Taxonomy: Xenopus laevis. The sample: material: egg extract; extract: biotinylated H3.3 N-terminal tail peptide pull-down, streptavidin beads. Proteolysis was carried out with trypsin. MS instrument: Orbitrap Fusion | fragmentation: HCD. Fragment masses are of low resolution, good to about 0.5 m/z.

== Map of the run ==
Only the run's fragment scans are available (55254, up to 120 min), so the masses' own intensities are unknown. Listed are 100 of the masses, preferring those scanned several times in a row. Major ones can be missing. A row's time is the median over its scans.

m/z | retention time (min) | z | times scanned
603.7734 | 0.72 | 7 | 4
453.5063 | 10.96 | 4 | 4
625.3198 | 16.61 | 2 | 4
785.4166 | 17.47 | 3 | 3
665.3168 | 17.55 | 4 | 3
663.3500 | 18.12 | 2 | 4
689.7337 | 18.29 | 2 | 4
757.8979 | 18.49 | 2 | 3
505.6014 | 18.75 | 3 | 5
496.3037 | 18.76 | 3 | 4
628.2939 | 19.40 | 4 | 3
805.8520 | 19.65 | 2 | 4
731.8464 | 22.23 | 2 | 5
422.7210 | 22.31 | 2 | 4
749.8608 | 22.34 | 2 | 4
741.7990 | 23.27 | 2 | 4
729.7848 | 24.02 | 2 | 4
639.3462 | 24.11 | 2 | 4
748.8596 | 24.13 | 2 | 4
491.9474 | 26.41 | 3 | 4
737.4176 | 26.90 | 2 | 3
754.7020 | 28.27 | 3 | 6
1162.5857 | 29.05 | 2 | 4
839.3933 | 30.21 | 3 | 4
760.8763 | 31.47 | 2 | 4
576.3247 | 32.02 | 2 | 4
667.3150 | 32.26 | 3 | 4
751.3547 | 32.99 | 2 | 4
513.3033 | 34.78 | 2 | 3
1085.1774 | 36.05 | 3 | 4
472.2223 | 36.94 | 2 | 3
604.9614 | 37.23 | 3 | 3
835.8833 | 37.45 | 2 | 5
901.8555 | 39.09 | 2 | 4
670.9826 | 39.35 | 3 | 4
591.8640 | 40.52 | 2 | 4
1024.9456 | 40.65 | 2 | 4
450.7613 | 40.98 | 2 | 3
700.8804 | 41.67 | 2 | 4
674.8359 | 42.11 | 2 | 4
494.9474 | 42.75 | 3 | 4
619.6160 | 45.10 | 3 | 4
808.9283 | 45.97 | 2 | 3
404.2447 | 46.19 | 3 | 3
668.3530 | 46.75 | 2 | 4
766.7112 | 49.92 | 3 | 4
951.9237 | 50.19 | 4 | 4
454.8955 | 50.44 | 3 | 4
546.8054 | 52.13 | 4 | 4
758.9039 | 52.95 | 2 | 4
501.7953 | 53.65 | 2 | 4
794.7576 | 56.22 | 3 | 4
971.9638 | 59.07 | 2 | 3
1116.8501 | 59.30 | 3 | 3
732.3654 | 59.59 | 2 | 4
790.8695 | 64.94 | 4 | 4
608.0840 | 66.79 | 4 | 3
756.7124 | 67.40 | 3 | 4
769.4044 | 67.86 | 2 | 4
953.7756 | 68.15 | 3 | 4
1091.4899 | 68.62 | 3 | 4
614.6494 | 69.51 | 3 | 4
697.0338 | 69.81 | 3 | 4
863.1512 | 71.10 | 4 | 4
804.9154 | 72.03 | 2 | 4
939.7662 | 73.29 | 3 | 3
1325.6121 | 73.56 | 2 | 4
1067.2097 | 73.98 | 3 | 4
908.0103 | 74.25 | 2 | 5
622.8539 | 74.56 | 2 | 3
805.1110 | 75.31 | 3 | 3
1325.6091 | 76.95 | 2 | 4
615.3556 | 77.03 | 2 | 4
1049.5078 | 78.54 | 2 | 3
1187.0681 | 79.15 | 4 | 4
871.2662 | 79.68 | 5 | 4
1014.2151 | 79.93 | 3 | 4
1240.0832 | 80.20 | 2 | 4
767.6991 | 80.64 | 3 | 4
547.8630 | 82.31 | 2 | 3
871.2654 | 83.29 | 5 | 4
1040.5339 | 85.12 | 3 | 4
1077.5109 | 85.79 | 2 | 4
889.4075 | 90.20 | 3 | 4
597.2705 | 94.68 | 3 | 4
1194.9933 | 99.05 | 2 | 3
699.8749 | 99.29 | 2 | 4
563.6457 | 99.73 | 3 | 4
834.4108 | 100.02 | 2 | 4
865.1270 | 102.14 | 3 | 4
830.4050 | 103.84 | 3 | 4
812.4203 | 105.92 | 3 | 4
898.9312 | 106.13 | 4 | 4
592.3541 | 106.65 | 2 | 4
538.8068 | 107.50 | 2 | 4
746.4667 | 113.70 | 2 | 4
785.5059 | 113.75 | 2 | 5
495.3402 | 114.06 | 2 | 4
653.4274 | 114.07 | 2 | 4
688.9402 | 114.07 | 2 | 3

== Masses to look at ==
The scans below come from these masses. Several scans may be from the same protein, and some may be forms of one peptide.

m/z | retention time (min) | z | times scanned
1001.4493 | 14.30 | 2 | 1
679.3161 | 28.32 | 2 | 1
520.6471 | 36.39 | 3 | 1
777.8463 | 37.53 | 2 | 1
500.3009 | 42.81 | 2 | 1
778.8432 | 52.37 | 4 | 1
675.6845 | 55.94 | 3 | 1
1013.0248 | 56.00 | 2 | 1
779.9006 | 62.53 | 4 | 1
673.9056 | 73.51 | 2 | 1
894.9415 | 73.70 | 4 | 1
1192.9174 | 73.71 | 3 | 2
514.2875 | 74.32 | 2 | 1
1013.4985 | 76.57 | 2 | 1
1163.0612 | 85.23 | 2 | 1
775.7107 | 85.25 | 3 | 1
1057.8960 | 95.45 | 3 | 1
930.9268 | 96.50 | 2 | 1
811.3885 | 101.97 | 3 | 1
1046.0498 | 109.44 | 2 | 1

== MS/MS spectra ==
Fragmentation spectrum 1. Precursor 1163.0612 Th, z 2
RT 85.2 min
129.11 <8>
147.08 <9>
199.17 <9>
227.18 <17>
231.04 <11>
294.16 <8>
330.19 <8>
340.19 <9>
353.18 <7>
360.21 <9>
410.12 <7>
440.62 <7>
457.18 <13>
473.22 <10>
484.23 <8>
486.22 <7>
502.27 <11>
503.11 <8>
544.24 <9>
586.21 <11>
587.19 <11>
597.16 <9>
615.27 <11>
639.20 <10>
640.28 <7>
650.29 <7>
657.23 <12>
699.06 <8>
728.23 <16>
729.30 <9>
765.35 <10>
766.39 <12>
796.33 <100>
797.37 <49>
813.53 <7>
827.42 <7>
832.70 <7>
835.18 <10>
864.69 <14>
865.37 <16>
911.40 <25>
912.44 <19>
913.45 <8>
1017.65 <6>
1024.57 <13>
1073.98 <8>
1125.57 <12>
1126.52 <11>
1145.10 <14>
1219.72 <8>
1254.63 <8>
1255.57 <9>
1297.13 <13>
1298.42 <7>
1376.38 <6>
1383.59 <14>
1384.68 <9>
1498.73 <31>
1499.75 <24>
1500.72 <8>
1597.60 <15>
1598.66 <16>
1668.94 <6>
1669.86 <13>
Fragment matches:
| m/z | ion |
|---|---|
| 147.08 | y1 +K |
| 294.16 | y2 +F |
| 699.06 | y5 +NQY |
| 796.33 | y6 +P |
| 911.40 | y7 +D |
| 1024.57 | y8 +L |
| 1125.57 | y9 +T |
| 1254.63 | y10 +E |
| 1383.59 | y11 +E |
| 1498.73 | y12 +D |
| 1597.60 | y13 +V |
| 1668.94 | y14 +A |
| 835.18 | y14^2 |
| 227.18 | b2 +LL |
| 586.21 | b5 +TEE |
| 657.23 | b6 +A |
| 728.23 | b7 +A |
| 827.42 | b8 +V |
| 129.11 | y1-H2O |
| 639.20 | b6-H2O |
| 199.17 | a2 |
| 457.18 | y3 or b4 |
| 729.30 | b7 iso1 |
| 797.37 | y6 iso1 |
| 1384.68 | y11 iso1 |
| 1499.75 | y12 iso1 |
Leading candidate: LLTEEAAVDEETLDPNQYFK [0.99]

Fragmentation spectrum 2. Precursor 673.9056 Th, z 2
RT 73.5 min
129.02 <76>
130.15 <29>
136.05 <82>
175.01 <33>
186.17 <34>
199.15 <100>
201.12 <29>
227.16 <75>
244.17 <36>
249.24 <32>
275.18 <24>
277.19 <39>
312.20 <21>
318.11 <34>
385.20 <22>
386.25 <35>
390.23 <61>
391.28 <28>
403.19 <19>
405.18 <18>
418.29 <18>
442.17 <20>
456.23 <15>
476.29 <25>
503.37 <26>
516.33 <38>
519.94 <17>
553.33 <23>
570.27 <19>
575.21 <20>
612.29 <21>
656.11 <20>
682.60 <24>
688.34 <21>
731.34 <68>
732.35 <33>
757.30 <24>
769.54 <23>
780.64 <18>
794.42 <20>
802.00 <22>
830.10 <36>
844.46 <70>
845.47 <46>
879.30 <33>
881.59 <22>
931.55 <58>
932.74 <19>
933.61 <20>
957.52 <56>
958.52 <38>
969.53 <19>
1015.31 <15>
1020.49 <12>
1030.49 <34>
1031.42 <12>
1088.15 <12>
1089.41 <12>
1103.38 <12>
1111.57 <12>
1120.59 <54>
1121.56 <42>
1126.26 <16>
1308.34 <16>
Fragment matches:
| m/z | ion |
|---|---|
| 275.18 | y2 +QK |
| 403.19 | y3 +Q |
| 516.33 | y4 +L |
| 731.34 | y6 +SQ |
| 844.46 | y7 +L |
| 957.52 | y8 +L |
| 1120.59 | y9 +Y |
| 227.16 | b2 +IL |
| 390.23 | b3 +Y |
| 503.37 | b4 +L |
| 129.02 | y1-H2O |
| 385.20 | y3-H2O |
| 199.15 | a2 |
| 136.05 | imm. Y |
| 732.35 | y6 iso1 |
| 845.47 | y7 iso1 |
| 958.52 | y8 iso1 |
| 1121.56 | y9 iso1 |
Leading candidate: ILYLLSQLQQK [0.99]

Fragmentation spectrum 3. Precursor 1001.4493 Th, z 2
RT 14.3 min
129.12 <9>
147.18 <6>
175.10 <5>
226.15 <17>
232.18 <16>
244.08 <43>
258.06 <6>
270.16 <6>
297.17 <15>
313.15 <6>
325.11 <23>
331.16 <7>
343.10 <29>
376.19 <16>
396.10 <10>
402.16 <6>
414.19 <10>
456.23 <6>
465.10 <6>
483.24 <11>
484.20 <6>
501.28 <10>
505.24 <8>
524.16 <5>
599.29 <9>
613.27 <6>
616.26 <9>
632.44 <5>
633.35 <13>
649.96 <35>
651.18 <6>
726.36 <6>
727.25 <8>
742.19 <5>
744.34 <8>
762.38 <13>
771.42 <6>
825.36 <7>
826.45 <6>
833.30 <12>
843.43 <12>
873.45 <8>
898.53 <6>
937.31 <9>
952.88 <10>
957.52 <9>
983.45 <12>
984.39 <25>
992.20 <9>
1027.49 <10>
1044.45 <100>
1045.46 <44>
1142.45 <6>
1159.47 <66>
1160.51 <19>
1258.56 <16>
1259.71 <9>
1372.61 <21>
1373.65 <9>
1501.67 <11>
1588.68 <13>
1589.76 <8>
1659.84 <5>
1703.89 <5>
Fragment matches:
| m/z | ion |
|---|---|
| 147.18 | y1 +K |
| 376.19 | y3 +TQ |
| 505.24 | y4 +E |
| 633.35 | y5 +Q |
| 762.38 | y6 +E |
| 833.30 | y7 +A |
| 1044.45 | y9 +PN |
| 1159.47 | y10 +D |
| 1258.56 | y11 +V |
| 1372.61 | y12 +N |
| 1501.67 | y13 +E |
| 1588.68 | y14 +S |
| 1659.84 | y15 +A |
| 244.08 | b2 +EN |
| 343.10 | b3 +V |
| 414.19 | b4 +A |
| 501.28 | b5 +S |
| 744.34 | b7 +EN |
| 843.43 | b8 +V |
| 129.12 | y1-H2O |
| 258.06 | y2-NH3 |
| 616.26 | y5-NH3 |
| 1142.45 | y10-NH3 |
| 226.15 | b2-H2O |
| 325.11 | b3-H2O |
| 396.10 | b4-H2O |
| 483.24 | b5-H2O |
| 613.27 | b6-NH3 |
| 726.36 | b7-H2O |
| 727.25 | b7-NH3 |
| 825.36 | b8-H2O |
| 1027.49 | y9-NH3 or a10 |
| 992.20 | precursor-H2O^2 |
| 1045.46 | y9 iso1 |
| 1160.51 | y10 iso1 |
| 1259.71 | y11 iso1 |
| 1373.65 | y12 iso1 |
| 1589.76 | y14 iso1 |
Leading candidate: ENVASENVDPNAEQETQK [0.99]

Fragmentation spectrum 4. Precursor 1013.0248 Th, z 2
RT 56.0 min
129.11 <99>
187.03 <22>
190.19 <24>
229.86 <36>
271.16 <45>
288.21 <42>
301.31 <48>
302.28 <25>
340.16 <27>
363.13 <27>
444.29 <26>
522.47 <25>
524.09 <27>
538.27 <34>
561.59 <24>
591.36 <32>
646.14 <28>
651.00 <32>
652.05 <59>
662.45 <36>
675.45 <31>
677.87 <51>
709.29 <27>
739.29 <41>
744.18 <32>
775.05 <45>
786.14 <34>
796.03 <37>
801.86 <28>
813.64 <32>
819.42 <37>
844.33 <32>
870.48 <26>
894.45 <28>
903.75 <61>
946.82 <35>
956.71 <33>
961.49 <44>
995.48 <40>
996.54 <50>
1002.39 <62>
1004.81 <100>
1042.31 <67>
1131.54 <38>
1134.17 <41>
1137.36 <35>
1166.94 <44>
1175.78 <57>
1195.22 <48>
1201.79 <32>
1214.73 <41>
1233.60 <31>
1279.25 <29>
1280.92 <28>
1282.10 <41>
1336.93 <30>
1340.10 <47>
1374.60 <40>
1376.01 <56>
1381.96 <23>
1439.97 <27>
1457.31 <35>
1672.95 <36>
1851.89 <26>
Fragment matches:
| m/z | ion |
|---|---|
| 288.21 | y2 +LR |
| 522.47 | y4 +YA |
| 894.45 | y7 +QDE |
| 956.71 | y17^2 |
| 1002.39 | b10 |
| 1131.54 | b11 +E |
| 1374.60 | b13 +QD |
Leading candidate: LAAAFSVSRVEQDEYALR [0.90]

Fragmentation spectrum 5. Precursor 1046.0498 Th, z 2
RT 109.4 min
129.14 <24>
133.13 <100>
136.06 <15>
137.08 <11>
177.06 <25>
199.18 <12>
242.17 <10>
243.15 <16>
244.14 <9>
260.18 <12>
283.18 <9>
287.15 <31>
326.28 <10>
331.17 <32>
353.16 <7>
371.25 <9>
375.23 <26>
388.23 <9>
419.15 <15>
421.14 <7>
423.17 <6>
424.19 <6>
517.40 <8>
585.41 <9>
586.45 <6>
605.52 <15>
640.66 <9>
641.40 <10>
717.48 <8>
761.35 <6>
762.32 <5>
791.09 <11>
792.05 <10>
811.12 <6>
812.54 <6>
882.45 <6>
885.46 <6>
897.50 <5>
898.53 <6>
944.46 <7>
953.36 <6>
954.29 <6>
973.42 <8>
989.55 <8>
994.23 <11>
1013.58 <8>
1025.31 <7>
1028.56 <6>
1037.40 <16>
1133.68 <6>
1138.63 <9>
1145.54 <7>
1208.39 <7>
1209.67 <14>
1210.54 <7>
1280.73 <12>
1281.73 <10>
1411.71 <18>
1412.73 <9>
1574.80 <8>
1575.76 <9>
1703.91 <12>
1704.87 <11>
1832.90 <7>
Fragment matches:
| m/z | ion |
|---|---|
| 260.18 | y2 +LK |
| 388.23 | y3 +Q |
| 517.40 | y4 +E |
| 882.45 | y7 +AMY |
| 953.36 | y8 +A |
| 989.55 | y18^2 |
| 371.25 | b4 |
| 897.50 | b9 |
| 1138.63 | b11 +QL |
| 1209.67 | b12 +A |
| 605.52 | b12^2 |
| 1280.73 | b13 +A |
| 1411.71 | b14 +M |
| 1574.80 | b15 +Y |
| 129.14 | y1-H2O |
| 242.17 | y2-H2O |
| 243.15 | y2-NH3 |
| 353.16 | b4-H2O |
| 199.18 | a2 |
| 1703.91 | b16 or y15-NH3 |
| 136.06 | imm. Y |
| 1210.54 | b12 iso1 |
| 1281.73 | b13 iso1 |
| 1412.73 | b14 iso1 |
| 1575.76 | b15 iso1 |
Leading candidate: (ac)-ALSGAEGLRQLAAMYEQLK [0.99]

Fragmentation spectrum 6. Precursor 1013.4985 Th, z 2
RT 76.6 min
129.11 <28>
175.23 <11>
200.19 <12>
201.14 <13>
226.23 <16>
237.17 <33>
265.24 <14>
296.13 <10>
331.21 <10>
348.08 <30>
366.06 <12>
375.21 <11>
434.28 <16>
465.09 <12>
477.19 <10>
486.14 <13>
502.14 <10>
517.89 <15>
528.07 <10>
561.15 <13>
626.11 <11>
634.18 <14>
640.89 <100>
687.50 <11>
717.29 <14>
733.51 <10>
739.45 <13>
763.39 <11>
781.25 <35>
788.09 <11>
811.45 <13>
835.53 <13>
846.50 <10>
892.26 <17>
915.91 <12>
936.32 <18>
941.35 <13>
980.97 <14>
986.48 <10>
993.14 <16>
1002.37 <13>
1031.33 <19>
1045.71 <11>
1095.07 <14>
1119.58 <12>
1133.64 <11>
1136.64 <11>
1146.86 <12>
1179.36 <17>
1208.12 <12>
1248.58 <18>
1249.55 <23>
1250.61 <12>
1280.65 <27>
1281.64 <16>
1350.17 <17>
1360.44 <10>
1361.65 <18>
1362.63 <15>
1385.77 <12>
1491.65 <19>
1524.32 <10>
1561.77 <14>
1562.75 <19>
Fragment matches:
| m/z | ion |
|---|---|
| 434.28 | y4 |
| 634.18 | y6 +EA |
| 763.39 | y7 +E |
| 892.26 | y8 +E |
| 1119.58 | y10 +NL |
| 1248.58 | y11 +E |
| 1361.65 | y12 +L |
| 1561.77 | y14 +AE |
| 781.25 | y14^2 |
| 265.24 | b2 +TY |
| 366.06 | b3 +T |
| 465.09 | b4 +V |
| 129.11 | y1-H2O |
| 348.08 | b3-H2O |
| 237.17 | a2 |
| 1362.63 | y12 iso1 |
Leading candidate: TYTVAELENLEEEASVTK [0.99]

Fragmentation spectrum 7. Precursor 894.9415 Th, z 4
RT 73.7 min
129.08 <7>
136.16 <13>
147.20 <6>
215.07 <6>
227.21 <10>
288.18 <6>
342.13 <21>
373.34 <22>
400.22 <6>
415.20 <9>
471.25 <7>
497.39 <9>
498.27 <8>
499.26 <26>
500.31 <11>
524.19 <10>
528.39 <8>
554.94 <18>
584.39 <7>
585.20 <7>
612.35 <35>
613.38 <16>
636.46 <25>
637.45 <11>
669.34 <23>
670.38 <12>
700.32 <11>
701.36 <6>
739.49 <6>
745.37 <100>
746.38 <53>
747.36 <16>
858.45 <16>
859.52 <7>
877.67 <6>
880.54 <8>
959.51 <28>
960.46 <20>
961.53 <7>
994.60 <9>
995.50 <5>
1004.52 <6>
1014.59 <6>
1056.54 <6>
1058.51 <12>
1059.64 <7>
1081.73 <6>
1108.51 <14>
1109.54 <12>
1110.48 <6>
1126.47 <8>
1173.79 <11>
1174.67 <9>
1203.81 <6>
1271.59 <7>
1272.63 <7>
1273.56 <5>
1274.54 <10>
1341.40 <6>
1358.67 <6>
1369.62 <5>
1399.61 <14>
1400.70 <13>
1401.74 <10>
Fragment matches:
| m/z | ion |
|---|---|
| 147.20 | y1 +K |
| 745.37 | y7 |
| 373.34 | y7^2 |
| 858.45 | y8 +I |
| 959.51 | y9 +T |
| 1058.51 | y10 +V |
| 1173.79 | y11 +D |
| 1399.61 | y13 +PE |
| 700.32 | y13^2 |
| 400.22 | b3 +RGW |
| 499.26 | b4 +V |
| 612.35 | b5 +L |
| 669.34 | b6 +G |
| 880.54 | b8 +PN |
| 994.60 | b9 +N |
| 1108.51 | b10 +N |
| 554.94 | b10^2 |
| 1271.59 | b11 +Y |
| 636.46 | b11^2 |
| 1358.67 | b12 +S |
| 584.39 | a5 |
| 136.16 | imm. Y |
| 500.31 | b4 iso1 |
| 613.38 | b5 iso1 |
| 670.38 | b6 iso1 |
| 746.38 | y7 iso1 |
| 859.52 | y8 iso1 |
| 960.46 | y9 iso1 |
| 995.50 | b9 iso1 |
| 1059.64 | y10 iso1 |
| 1109.54 | b10 iso1 |
| 1174.67 | y11 iso1 |
| 1272.63 | b11 iso1 |
| 1400.70 | y13 iso1 |
Leading candidate: RGWVLGPNNNYSFSSQQQNPEDVTIPSTELAK [0.99]

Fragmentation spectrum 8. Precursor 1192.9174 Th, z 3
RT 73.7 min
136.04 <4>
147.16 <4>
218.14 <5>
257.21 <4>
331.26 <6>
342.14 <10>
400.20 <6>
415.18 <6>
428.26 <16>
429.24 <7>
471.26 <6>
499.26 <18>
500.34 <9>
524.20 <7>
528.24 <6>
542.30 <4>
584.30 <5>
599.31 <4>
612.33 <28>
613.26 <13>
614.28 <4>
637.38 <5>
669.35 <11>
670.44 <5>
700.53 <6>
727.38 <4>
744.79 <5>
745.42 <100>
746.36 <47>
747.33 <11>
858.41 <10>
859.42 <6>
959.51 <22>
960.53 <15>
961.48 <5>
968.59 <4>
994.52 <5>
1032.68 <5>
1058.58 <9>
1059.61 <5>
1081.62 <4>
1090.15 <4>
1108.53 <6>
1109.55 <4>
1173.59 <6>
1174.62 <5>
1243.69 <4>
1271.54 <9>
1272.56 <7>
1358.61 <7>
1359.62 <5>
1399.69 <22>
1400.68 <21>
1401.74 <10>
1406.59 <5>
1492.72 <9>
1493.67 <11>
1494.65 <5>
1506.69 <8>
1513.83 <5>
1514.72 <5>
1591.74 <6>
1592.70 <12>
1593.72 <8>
Same neutral mass as scan 7, at another charge and at about the same time. The peaks in common include that scan's y1, y7, y8, y9, y10, y11, y13 and y13^2.
Fragment matches:
| m/z | ion |
|---|---|
| 147.16 | y1 +K |
| 218.14 | y2 +A |
| 331.26 | y3 +L |
| 745.42 | y7 |
| 858.41 | y8 +I |
| 959.51 | y9 +T |
| 1058.58 | y10 +V |
| 1173.59 | y11 +D |
| 1399.69 | y13 +PE |
| 700.53 | y13^2 |
| 1513.83 | y14 +N |
| 1406.59 | y25^2 |
| 400.20 | b3 +RGW |
| 499.26 | b4 +V |
| 612.33 | b5 +L |
| 669.35 | b6 +G |
| 994.52 | b9 +PNN |
| 1108.53 | b10 +N |
| 1271.54 | b11 +Y |
| 1358.61 | b12 +S |
| 1592.70 | b14 +FS |
| 968.59 | b17^2 +SQQ |
| 1032.68 | b18^2 +Q |
| 727.38 | y7-H2O |
| 584.30 | a5 |
| 136.04 | imm. Y |
| 613.26 | b5 iso1 |
| 670.44 | b6 iso1 |
| 746.36 | y7 iso1 |
| 859.42 | y8 iso1 |
| 960.53 | y9 iso1 |
| 1059.61 | y10 iso1 |
| 1109.55 | b10 iso1 |
| 1174.62 | y11 iso1 |
| 1272.56 | b11 iso1 |
| 1359.62 | b12 iso1 |
| 1400.68 | y13 iso1 |
| 1514.72 | y14 iso1 |
| 1593.72 | b14 iso1 |
Leading candidate: RGWVLGPNNNYSFSSQQQNPEDVTIPSTELAK [0.99]

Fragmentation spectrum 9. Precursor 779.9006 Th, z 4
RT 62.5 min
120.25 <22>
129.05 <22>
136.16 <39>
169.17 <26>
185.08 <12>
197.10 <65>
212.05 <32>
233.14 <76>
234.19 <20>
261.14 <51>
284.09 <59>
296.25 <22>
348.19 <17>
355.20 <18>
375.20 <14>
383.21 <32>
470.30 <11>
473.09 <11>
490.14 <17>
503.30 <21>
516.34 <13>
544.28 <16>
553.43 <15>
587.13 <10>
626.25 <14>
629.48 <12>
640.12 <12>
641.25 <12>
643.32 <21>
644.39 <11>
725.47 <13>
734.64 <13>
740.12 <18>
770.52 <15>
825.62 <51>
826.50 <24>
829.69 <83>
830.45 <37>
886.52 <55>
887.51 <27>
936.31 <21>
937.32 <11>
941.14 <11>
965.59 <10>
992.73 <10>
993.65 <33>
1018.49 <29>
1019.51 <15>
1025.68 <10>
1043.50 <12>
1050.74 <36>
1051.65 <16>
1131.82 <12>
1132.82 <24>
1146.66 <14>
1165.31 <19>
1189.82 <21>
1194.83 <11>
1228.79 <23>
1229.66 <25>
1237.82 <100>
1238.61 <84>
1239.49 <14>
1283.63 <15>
Fragment matches:
| m/z | ion |
|---|---|
| 516.34 | y4 |
| 629.48 | y5 +L |
| 1018.49 | y8 +EPY |
| 1146.66 | y9 +K |
| 1283.63 | y10 +H |
| 829.69 | y13^2 +PNY |
| 553.43 | y13^3 |
| 886.52 | y14^2 +N |
| 936.31 | y15^2 +V |
| 1050.74 | y17^2 +DN |
| 1237.82 | y20^2 +PNY |
| 825.62 | y20^3 |
| 261.14 | b2 +FL |
| 348.19 | b3 +S |
| 544.28 | b5 +PV |
| 643.32 | b6 +V |
| 129.05 | y1-H2O |
| 233.14 | a2 |
| 136.16 | imm. Y |
| 644.39 | b6 iso1 |
| 1019.51 | y8 iso1 |
Leading candidate: FLSPVVPNYDNVNPNYHKEPYLQQLK [0.99]

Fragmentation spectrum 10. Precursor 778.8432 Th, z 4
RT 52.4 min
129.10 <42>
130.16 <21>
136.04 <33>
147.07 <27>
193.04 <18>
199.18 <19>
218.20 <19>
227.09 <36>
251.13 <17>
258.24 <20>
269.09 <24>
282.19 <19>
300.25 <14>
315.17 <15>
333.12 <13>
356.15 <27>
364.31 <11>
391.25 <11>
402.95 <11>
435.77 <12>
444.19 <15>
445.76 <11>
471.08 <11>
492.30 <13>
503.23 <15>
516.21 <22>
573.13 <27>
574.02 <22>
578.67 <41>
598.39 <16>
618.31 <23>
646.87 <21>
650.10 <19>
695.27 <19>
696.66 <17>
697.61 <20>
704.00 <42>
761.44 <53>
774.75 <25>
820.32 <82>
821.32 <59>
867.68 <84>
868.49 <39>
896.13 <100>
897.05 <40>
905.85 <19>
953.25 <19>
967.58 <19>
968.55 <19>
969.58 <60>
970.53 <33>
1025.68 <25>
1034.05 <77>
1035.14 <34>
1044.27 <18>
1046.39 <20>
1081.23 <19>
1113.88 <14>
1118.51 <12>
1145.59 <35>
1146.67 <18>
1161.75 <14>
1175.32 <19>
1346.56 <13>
Fragment matches:
| m/z | ion |
|---|---|
| 251.13 | y4^2 |
| 598.39 | y5 +P |
| 364.31 | y6^2 +E |
| 1145.59 | y10 |
| 704.00 | y12^2 +NF |
| 761.44 | y13^2 +D |
| 867.68 | y15^2 +PD |
| 578.67 | y15^3 |
| 896.13 | y16^2 +G |
| 969.58 | y17^2 +F |
| 1034.05 | y18^2 +E |
| 820.32 | b7 |
| 1046.39 | b9 +PE |
| 1175.32 | b10 +E |
| 315.17 | a3 |
| 444.19 | a4 |
| 646.87 | y17^3 or y11^2 |
| 1146.67 | y10 iso1 |
Leading candidate: GREEFSNPEEFGPDDNFDSTDEPLRGR [0.99]

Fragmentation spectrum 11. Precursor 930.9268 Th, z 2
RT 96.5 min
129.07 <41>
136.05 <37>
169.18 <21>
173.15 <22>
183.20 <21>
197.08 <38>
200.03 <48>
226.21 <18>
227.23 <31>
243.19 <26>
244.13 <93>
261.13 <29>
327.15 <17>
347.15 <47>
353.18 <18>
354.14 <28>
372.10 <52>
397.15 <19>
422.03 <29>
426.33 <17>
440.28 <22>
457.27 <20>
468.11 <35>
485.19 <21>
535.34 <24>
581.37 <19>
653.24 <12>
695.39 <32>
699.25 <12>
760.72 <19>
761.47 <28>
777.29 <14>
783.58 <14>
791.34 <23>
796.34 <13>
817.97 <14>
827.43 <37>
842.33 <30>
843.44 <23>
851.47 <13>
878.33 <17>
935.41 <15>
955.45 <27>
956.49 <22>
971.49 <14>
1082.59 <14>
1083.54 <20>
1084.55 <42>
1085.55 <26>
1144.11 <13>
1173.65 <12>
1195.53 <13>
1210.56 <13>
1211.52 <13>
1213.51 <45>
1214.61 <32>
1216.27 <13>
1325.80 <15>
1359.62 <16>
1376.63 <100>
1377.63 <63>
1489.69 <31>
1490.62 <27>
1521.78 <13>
Fragment matches:
| m/z | ion |
|---|---|
| 244.13 | y2 +PK |
| 347.15 | y3 +C |
| 581.37 | y5 +YA |
| 695.39 | y6 +N |
| 842.33 | y7 +F |
| 955.45 | y8 +L |
| 1084.55 | y9 +E |
| 1213.51 | y10 +E |
| 1376.63 | y11 +Y |
| 1489.69 | y12 +I |
| 173.15 | b2 +GD |
| 372.10 | b4 +AQ |
| 485.19 | b5 +I |
| 777.29 | b7 +YE |
| 129.07 | y1-H2O |
| 1195.53 | y10-H2O |
| 1359.62 | y11-NH3 |
| 354.14 | b4-H2O |
| 468.11 | b5-NH3 |
| 457.27 | a5 |
| 878.33 | a8 |
| 226.21 | y2-H2O or b3-H2O |
| 136.05 | imm. Y |
| 1085.55 | y9 iso1 |
| 1214.61 | y10 iso1 |
| 1377.63 | y11 iso1 |
| 1490.62 | y12 iso1 |
Leading candidate: GDAQIYEELFNYACPK [0.99]

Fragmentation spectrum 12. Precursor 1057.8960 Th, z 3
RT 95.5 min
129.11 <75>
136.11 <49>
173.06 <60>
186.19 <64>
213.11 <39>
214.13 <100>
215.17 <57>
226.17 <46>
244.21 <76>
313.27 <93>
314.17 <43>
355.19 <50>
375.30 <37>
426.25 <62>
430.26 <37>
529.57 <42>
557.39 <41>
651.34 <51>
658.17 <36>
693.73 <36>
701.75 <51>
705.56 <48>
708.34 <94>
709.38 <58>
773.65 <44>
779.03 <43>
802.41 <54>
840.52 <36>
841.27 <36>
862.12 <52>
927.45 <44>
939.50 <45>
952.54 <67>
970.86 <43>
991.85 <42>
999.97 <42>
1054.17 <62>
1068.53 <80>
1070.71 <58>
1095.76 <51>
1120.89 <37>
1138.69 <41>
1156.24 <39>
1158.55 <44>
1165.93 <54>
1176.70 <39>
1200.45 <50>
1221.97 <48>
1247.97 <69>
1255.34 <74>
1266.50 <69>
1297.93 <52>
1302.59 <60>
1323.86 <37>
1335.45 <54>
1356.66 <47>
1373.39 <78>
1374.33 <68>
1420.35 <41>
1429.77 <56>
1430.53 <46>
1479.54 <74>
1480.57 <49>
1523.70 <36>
Fragment matches:
| m/z | ion |
|---|---|
| 708.34 | y6 |
| 1138.69 | y10 |
| 1266.50 | y23^2 |
| 1323.86 | y24^2 +D |
| 1373.39 | y25^2 +V |
| 1429.77 | y26^2 +I |
| 1479.54 | y27^2 +V |
| 214.13 | b2 +NV |
| 313.27 | b3 +V |
| 426.25 | b4 +I |
| 186.19 | a2 |
| 952.54 | y8 or b9 |
| 136.11 | imm. Y |
Leading candidate: NVVIVDGVRTPFLLSGTTYADLMPHDLAR via the M+1 peak [0.90]

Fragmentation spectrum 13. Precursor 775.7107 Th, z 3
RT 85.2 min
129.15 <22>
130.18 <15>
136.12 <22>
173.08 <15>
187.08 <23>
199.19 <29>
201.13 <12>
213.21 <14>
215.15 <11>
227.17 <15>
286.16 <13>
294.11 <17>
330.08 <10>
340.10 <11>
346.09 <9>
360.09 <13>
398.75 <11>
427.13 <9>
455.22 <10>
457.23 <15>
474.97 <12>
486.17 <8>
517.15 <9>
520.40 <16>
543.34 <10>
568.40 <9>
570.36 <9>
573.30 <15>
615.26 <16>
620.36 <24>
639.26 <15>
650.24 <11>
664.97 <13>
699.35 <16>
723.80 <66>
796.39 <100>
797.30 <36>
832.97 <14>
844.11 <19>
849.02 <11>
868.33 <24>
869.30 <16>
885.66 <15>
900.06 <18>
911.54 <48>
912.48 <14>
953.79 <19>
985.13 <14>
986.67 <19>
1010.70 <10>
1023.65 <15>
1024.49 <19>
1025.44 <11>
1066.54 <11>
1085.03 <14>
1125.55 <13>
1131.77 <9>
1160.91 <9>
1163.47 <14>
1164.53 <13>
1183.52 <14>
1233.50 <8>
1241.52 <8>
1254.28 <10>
The same neutral mass as scan 1, at another charge and at about the same time. Recurring here: scan 1's b2, y2, y5, y6, y7, y8 and y9.
Fragment matches:
| m/z | ion |
|---|---|
| 294.11 | y2 +FK |
| 699.35 | y5 +NQY |
| 796.39 | y6 +P |
| 398.75 | y6^2 |
| 911.54 | y7 +D |
| 1024.49 | y8 +L |
| 1125.55 | y9 +T |
| 227.17 | b2 +LL |
| 199.19 | a2 |
| 457.23 | y3 or b4 |
| 136.12 | imm. Y |
| 797.30 | y6 iso1 |
| 912.48 | y7 iso1 |
| 1025.44 | y8 iso1 |
Leading candidate: LLTEEAAVDEETLDPNQYFK [0.90]

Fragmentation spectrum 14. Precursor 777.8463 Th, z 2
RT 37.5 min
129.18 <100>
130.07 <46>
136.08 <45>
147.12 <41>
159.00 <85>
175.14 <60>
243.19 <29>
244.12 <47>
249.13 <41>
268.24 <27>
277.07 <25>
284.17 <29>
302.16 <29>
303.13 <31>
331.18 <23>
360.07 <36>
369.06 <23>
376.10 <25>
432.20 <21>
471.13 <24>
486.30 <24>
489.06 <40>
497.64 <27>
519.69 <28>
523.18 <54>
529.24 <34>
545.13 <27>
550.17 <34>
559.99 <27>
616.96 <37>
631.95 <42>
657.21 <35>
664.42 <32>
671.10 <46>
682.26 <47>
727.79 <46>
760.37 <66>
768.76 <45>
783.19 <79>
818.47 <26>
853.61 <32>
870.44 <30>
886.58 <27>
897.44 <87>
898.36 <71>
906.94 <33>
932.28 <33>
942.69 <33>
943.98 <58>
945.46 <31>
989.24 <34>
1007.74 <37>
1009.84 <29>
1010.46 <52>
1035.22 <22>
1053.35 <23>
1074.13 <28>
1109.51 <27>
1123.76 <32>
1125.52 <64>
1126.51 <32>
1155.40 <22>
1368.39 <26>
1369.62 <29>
Fragment matches:
| m/z | ion |
|---|---|
| 175.14 | y1 +R |
| 303.13 | y2 +Q |
| 360.07 | y3 +G |
| 523.18 | y4 +Y |
| 783.19 | y6 +ME |
| 897.44 | y7 +N |
| 1010.46 | y8 +L |
| 1125.52 | y9 +D |
| 1368.39 | y11 +DQ |
| 302.16 | b3 +SVD |
| 545.13 | b5 +QD |
| 284.17 | b3-H2O |
| 159.00 | a2 |
| 768.76 | precursor-H2O^2 |
| 136.08 | imm. Y |
| 1126.51 | y9 iso1 |
Leading candidate: SVDQDLNMEYGQR [0.99]

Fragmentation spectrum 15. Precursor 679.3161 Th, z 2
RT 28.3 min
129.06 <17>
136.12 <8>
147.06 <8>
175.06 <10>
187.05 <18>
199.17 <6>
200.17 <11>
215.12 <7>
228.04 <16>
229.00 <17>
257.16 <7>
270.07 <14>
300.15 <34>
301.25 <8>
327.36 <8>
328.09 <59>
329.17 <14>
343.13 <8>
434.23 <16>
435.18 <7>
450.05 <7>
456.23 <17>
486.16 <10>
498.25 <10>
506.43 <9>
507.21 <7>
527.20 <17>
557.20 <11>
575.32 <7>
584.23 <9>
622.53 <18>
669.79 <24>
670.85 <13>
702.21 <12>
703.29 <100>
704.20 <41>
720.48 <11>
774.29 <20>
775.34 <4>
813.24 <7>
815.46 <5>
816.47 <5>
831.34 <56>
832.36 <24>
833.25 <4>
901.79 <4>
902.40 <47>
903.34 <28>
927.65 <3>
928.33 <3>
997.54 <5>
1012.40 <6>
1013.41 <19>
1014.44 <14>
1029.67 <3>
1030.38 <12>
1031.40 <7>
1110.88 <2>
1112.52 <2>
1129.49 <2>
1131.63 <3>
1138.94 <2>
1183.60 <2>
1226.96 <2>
Fragment matches:
| m/z | ion |
|---|---|
| 147.06 | y1 +K |
| 434.23 | y4 +SEA |
| 703.29 | y7 +PGD |
| 774.29 | y8 +A |
| 831.34 | y9 +G |
| 902.40 | y10 +A |
| 1030.38 | y11 +Q |
| 1129.49 | y12 +V |
| 229.00 | b2 +(ac)-AD |
| 328.09 | b3 +V |
| 456.23 | b4 +Q |
| 527.20 | b5 +A |
| 584.23 | b6 +G |
| 129.06 | y1-H2O |
| 200.17 | y2-H2O |
| 343.13 | y7-H2O^2 |
| 813.24 | y9-H2O |
| 1012.40 | y11-H2O |
| 1013.41 | y11-NH3 |
| 300.15 | a3 |
| 704.20 | y7 iso1 |
| 775.34 | y8 iso1 |
| 832.36 | y9 iso1 |
| 903.34 | y10 iso1 |
| 1014.44 | y11-NH3 iso1 |
| 1031.40 | y11 iso1 |
Leading candidate: (ac)-ADVQAGAPGDSEAK [0.99]

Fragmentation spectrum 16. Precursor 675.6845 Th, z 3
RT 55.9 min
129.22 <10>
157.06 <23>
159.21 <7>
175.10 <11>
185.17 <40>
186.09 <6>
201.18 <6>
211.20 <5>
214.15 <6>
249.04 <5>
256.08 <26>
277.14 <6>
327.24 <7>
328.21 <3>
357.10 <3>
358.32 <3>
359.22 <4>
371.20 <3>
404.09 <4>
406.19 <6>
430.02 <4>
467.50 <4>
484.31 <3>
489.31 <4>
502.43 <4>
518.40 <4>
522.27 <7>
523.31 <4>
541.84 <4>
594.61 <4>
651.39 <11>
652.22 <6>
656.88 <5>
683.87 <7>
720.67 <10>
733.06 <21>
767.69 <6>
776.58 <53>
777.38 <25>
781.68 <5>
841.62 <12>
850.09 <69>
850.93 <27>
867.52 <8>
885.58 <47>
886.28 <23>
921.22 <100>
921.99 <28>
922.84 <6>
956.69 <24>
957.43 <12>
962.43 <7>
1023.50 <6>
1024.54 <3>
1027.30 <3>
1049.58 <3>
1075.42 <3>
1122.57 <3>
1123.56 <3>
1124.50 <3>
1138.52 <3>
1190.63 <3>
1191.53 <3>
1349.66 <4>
Fragment matches:
| m/z | ion |
|---|---|
| 175.10 | y1 +R |
| 359.22 | y3 +AL |
| 522.27 | y4 +Y |
| 651.39 | y5 +E |
| 1023.50 | y8 +EQD |
| 1122.57 | y9 +V |
| 733.06 | y12^2 +VSR |
| 776.58 | y13^2 +S |
| 850.09 | y14^2 +F |
| 885.58 | y15^2 +A |
| 921.22 | y16^2 +A |
| 956.69 | y17^2 +A |
| 185.17 | b2 +LA |
| 256.08 | b3 +A |
| 327.24 | b4 +A |
| 157.06 | a2 or y1-H2O |
| 1024.54 | y8 iso1 |
| 1123.56 | y9 iso1 |
Leading candidate: LAAAFSVSRVEQDEYALR [0.99]

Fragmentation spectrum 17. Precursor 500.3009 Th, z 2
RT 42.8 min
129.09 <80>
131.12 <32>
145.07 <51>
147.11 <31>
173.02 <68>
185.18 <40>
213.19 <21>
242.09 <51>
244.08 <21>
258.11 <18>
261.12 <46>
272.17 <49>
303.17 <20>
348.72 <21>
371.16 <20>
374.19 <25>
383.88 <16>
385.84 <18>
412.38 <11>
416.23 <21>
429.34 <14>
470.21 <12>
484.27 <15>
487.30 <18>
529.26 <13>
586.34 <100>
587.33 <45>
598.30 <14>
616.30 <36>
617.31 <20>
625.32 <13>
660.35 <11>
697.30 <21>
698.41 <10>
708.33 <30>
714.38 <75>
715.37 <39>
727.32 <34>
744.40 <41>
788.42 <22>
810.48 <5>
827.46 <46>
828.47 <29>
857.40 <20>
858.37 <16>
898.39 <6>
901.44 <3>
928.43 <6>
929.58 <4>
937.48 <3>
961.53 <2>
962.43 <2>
Fragment matches:
| m/z | ion |
|---|---|
| 303.17 | y2 +QR |
| 416.23 | y3 +L |
| 529.26 | y4 +L |
| 586.34 | y5 +G |
| 714.38 | y6 +Q |
| 827.46 | y7 +L |
| 898.39 | y8 +A |
| 173.02 | b2 +TA |
| 697.30 | b7 |
| 810.48 | y7-NH3 |
| 145.07 | a2 |
| 258.11 | a3 |
| 587.33 | y5 iso1 |
| 698.41 | b7 iso1 |
| 715.37 | y6 iso1 |
| 828.47 | y7 iso1 |
Leading candidate: TALQGLLQR [0.99]

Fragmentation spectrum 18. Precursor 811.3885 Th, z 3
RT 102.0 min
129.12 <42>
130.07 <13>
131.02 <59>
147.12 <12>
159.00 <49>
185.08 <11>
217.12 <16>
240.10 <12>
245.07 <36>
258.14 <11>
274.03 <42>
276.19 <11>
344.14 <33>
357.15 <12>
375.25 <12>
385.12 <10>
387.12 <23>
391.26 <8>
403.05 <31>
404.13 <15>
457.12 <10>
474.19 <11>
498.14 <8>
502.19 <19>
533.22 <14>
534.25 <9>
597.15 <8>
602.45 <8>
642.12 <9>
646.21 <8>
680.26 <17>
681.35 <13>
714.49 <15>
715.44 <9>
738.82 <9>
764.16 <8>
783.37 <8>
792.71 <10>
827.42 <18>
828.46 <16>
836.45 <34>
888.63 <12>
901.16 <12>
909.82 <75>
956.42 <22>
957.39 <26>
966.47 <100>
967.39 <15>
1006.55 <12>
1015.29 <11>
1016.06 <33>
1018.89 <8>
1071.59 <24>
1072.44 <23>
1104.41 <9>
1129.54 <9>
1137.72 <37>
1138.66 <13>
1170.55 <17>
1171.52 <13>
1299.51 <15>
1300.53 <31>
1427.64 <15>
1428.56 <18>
Fragment matches:
| m/z | ion |
|---|---|
| 147.12 | y1 +K |
| 276.19 | y2 +E |
| 533.22 | y4 +EQ |
| 680.26 | y5 +F |
| 827.42 | y6 +F |
| 956.42 | y7 +E |
| 1170.55 | y9 +VD |
| 1299.51 | y10 +E |
| 1427.64 | y11 +K |
| 714.49 | y11^2 |
| 764.16 | y12^2 +V |
| 792.71 | y13^2 +G |
| 909.82 | y15^2 +FS |
| 966.47 | y16^2 +L |
| 1137.72 | y19^2 +DEV |
| 159.00 | b2 +SA |
| 274.03 | b3 +D |
| 403.05 | b4 +E |
| 502.19 | b5 +V |
| 738.82 | b14^2 |
| 129.12 | y1-H2O |
| 258.14 | y2-H2O |
| 387.12 | y3-NH3 |
| 783.37 | y13-H2O^2 |
| 385.12 | b4-H2O |
| 131.02 | a2 |
| 474.19 | a5 |
| 1015.29 | b18^2 or y17^2 |
| 1071.59 | y8 or y18-NH3^2 |
| 1171.52 | y9 iso1 |
Leading candidate: SADEVLFSGVKEVDEFFEQEK [0.99]

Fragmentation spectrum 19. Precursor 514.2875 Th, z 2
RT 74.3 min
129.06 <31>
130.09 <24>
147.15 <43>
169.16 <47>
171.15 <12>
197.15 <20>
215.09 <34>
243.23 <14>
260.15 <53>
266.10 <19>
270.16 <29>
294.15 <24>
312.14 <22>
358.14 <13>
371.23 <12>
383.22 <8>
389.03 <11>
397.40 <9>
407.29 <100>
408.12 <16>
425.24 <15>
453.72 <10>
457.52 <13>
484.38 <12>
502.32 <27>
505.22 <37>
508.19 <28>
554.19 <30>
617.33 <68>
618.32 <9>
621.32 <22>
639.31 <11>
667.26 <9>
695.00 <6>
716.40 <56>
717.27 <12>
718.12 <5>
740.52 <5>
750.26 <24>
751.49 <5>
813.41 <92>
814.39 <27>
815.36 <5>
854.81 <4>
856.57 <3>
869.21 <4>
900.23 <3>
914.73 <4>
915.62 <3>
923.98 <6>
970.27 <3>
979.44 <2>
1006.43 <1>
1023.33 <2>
Fragment matches:
| m/z | ion |
|---|---|
| 147.15 | y1 +K |
| 260.15 | y2 +L |
| 502.32 | y4 +LE |
| 617.33 | y5 +D |
| 716.40 | y6 +V |
| 813.41 | y7 +P |
| 407.29 | y7^2 |
| 215.09 | b2 +(ac)-AT |
| 312.14 | b3 +P |
| 639.31 | b6 +VDL |
| 129.06 | y1-H2O |
| 371.23 | y3-H2O |
| 484.38 | y4-H2O |
| 197.15 | b2-H2O |
| 294.15 | b3-H2O |
| 508.19 | b5-H2O |
| 621.32 | b6-H2O |
| 750.26 | b7-H2O |
| 383.22 | a4 |
| 505.22 | precursor-H2O^2 |
| 618.32 | y5 iso1 |
| 717.27 | y6 iso1 |
| 814.39 | y7 iso1 |
Leading candidate: (ac)-ATPVDLELK [0.99]

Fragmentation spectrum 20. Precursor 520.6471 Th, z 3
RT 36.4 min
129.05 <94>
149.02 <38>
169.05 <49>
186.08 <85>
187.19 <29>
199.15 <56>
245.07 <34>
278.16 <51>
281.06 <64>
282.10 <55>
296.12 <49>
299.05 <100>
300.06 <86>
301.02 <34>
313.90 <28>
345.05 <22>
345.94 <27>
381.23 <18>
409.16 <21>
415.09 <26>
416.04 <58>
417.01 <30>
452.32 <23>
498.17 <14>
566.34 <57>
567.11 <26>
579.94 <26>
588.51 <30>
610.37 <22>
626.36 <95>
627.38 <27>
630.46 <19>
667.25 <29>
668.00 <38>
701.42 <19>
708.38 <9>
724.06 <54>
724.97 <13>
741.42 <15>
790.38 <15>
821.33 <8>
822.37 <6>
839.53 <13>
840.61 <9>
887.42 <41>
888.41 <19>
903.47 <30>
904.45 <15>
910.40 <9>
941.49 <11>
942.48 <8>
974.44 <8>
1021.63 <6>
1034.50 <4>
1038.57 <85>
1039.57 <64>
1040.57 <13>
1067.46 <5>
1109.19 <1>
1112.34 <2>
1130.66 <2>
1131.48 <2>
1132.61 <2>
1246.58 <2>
Fragment matches:
| m/z | ion |
|---|---|
| 416.04 | y3 +RLK |
| 626.36 | y5 +PL |
| 741.42 | y6 +D |
| 281.06 | y7^3 +V |
| 941.49 | y8 +T |
| 1038.57 | y9 +P |
| 588.51 | y10^2 +H |
| 1246.58 | y11 +A |
| 667.25 | y12^2 +S |
| 724.06 | y13^2 +L |
| 129.05 | y1-H2O |
| 1021.63 | y9-NH3 |
| 296.12 | b3-H2O |
| 199.15 | a2 |
| 627.38 | y5 iso1 |
| 942.48 | y8 iso1 |
| 1039.57 | y9 iso1 |
Leading candidate: ILSAHPTVDPLRLK [0.99]

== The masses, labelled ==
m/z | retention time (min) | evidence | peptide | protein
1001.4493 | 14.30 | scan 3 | ENVASENVDPNAEQETQK | b4
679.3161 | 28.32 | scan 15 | (ac)-ADVQAGAPGDSEAK | kars1.L
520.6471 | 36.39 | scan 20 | ILSAHPTVDPLRLK | b4
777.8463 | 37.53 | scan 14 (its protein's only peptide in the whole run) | SVDQDLNMEYGQR | MGC68999 protein (Q7T0T8) (rests on one peptide)
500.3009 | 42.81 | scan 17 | TALQGLLQR | Trifunctional enzyme subunit beta, mitochondrial (A0A974HKZ7)
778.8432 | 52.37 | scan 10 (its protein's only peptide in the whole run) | GREEFSNPEEFGPDDNFDSTDEPLRGR | wdr33.L (rests on one peptide)
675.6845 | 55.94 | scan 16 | LAAAFSVSRVEQDEYALR | Trifunctional enzyme subunit beta, mitochondrial (A0A974HKZ7)
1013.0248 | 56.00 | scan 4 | LAAAFSVSRVEQDEYALR | Trifunctional enzyme subunit beta, mitochondrial (A0A974HKZ7)
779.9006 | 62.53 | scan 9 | FLSPVVPNYDNVNPNYHKEPYLQQLK | eif3l
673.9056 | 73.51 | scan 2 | ILYLLSQLQQK | kif4
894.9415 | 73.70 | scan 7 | RGWVLGPNNNYSFSSQQQNPEDVTIPSTELAK | psmd8.L
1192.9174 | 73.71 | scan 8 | RGWVLGPNNNYSFSSQQQNPEDVTIPSTELAK | psmd8.L
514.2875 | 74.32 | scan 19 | (ac)-ATPVDLELK | pfdn1.L
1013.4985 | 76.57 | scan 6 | TYTVAELENLEEEASVTK | kif4
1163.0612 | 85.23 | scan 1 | LLTEEAAVDEETLDPNQYFK | a variant or close relative of kars1.L
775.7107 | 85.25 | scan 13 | LLTEEAAVDEETLDPNQYFK | a variant or close relative of kars1.L
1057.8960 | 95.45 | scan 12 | NVVIVDGVRTPFLLSGTTYADLMPHDLAR via the M+1 peak | Trifunctional enzyme subunit beta, mitochondrial (A0A974HKZ7)
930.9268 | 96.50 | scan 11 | GDAQIYEELFNYACPK | eif3l
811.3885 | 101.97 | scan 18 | SADEVLFSGVKEVDEFFEQEK | snx5.S
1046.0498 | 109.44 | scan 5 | (ac)-ALSGAEGLRQLAAMYEQLK | psmd8.L

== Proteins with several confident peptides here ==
- Scans 1, 13 and 15: 2 peptides of Lysine--tRNA ligase (kars1.L, A0A8J0UYY4) or of its close relatives.
- Scans 2 and 6: 2 peptides of Chromosome-associated kinesin KIF4 (kif4, Q91784). These scans cover residues 802-819 and 933-943 of its 1226 residues.
- Scans 3 and 20: 2 peptides of Protein B4 (b4, P15308). These scans cover residues 70-83 and 128-145 of its 273 residues.
- Scans 4, 12, 16 and 17: 3 peptides of Trifunctional enzyme subunit beta, mitochondrial (XELAEV_18028316mg, A0A974HKZ7). These scans cover residues 49-86 and 226-243 of its 470 residues.
- Scans 5, 7 and 8: 2 peptides of 26S proteasome non-ATPase regulatory subunit 8 (psmd8.L, A2RV94). These scans cover residues 2-20 and 227-258 of its 271 residues.
- Scans 9 and 11: 2 peptides of Eukaryotic translation initiation factor 3 subunit L (eif3l, Q8AVJ0). These scans cover residues 402-443 of its 562 residues.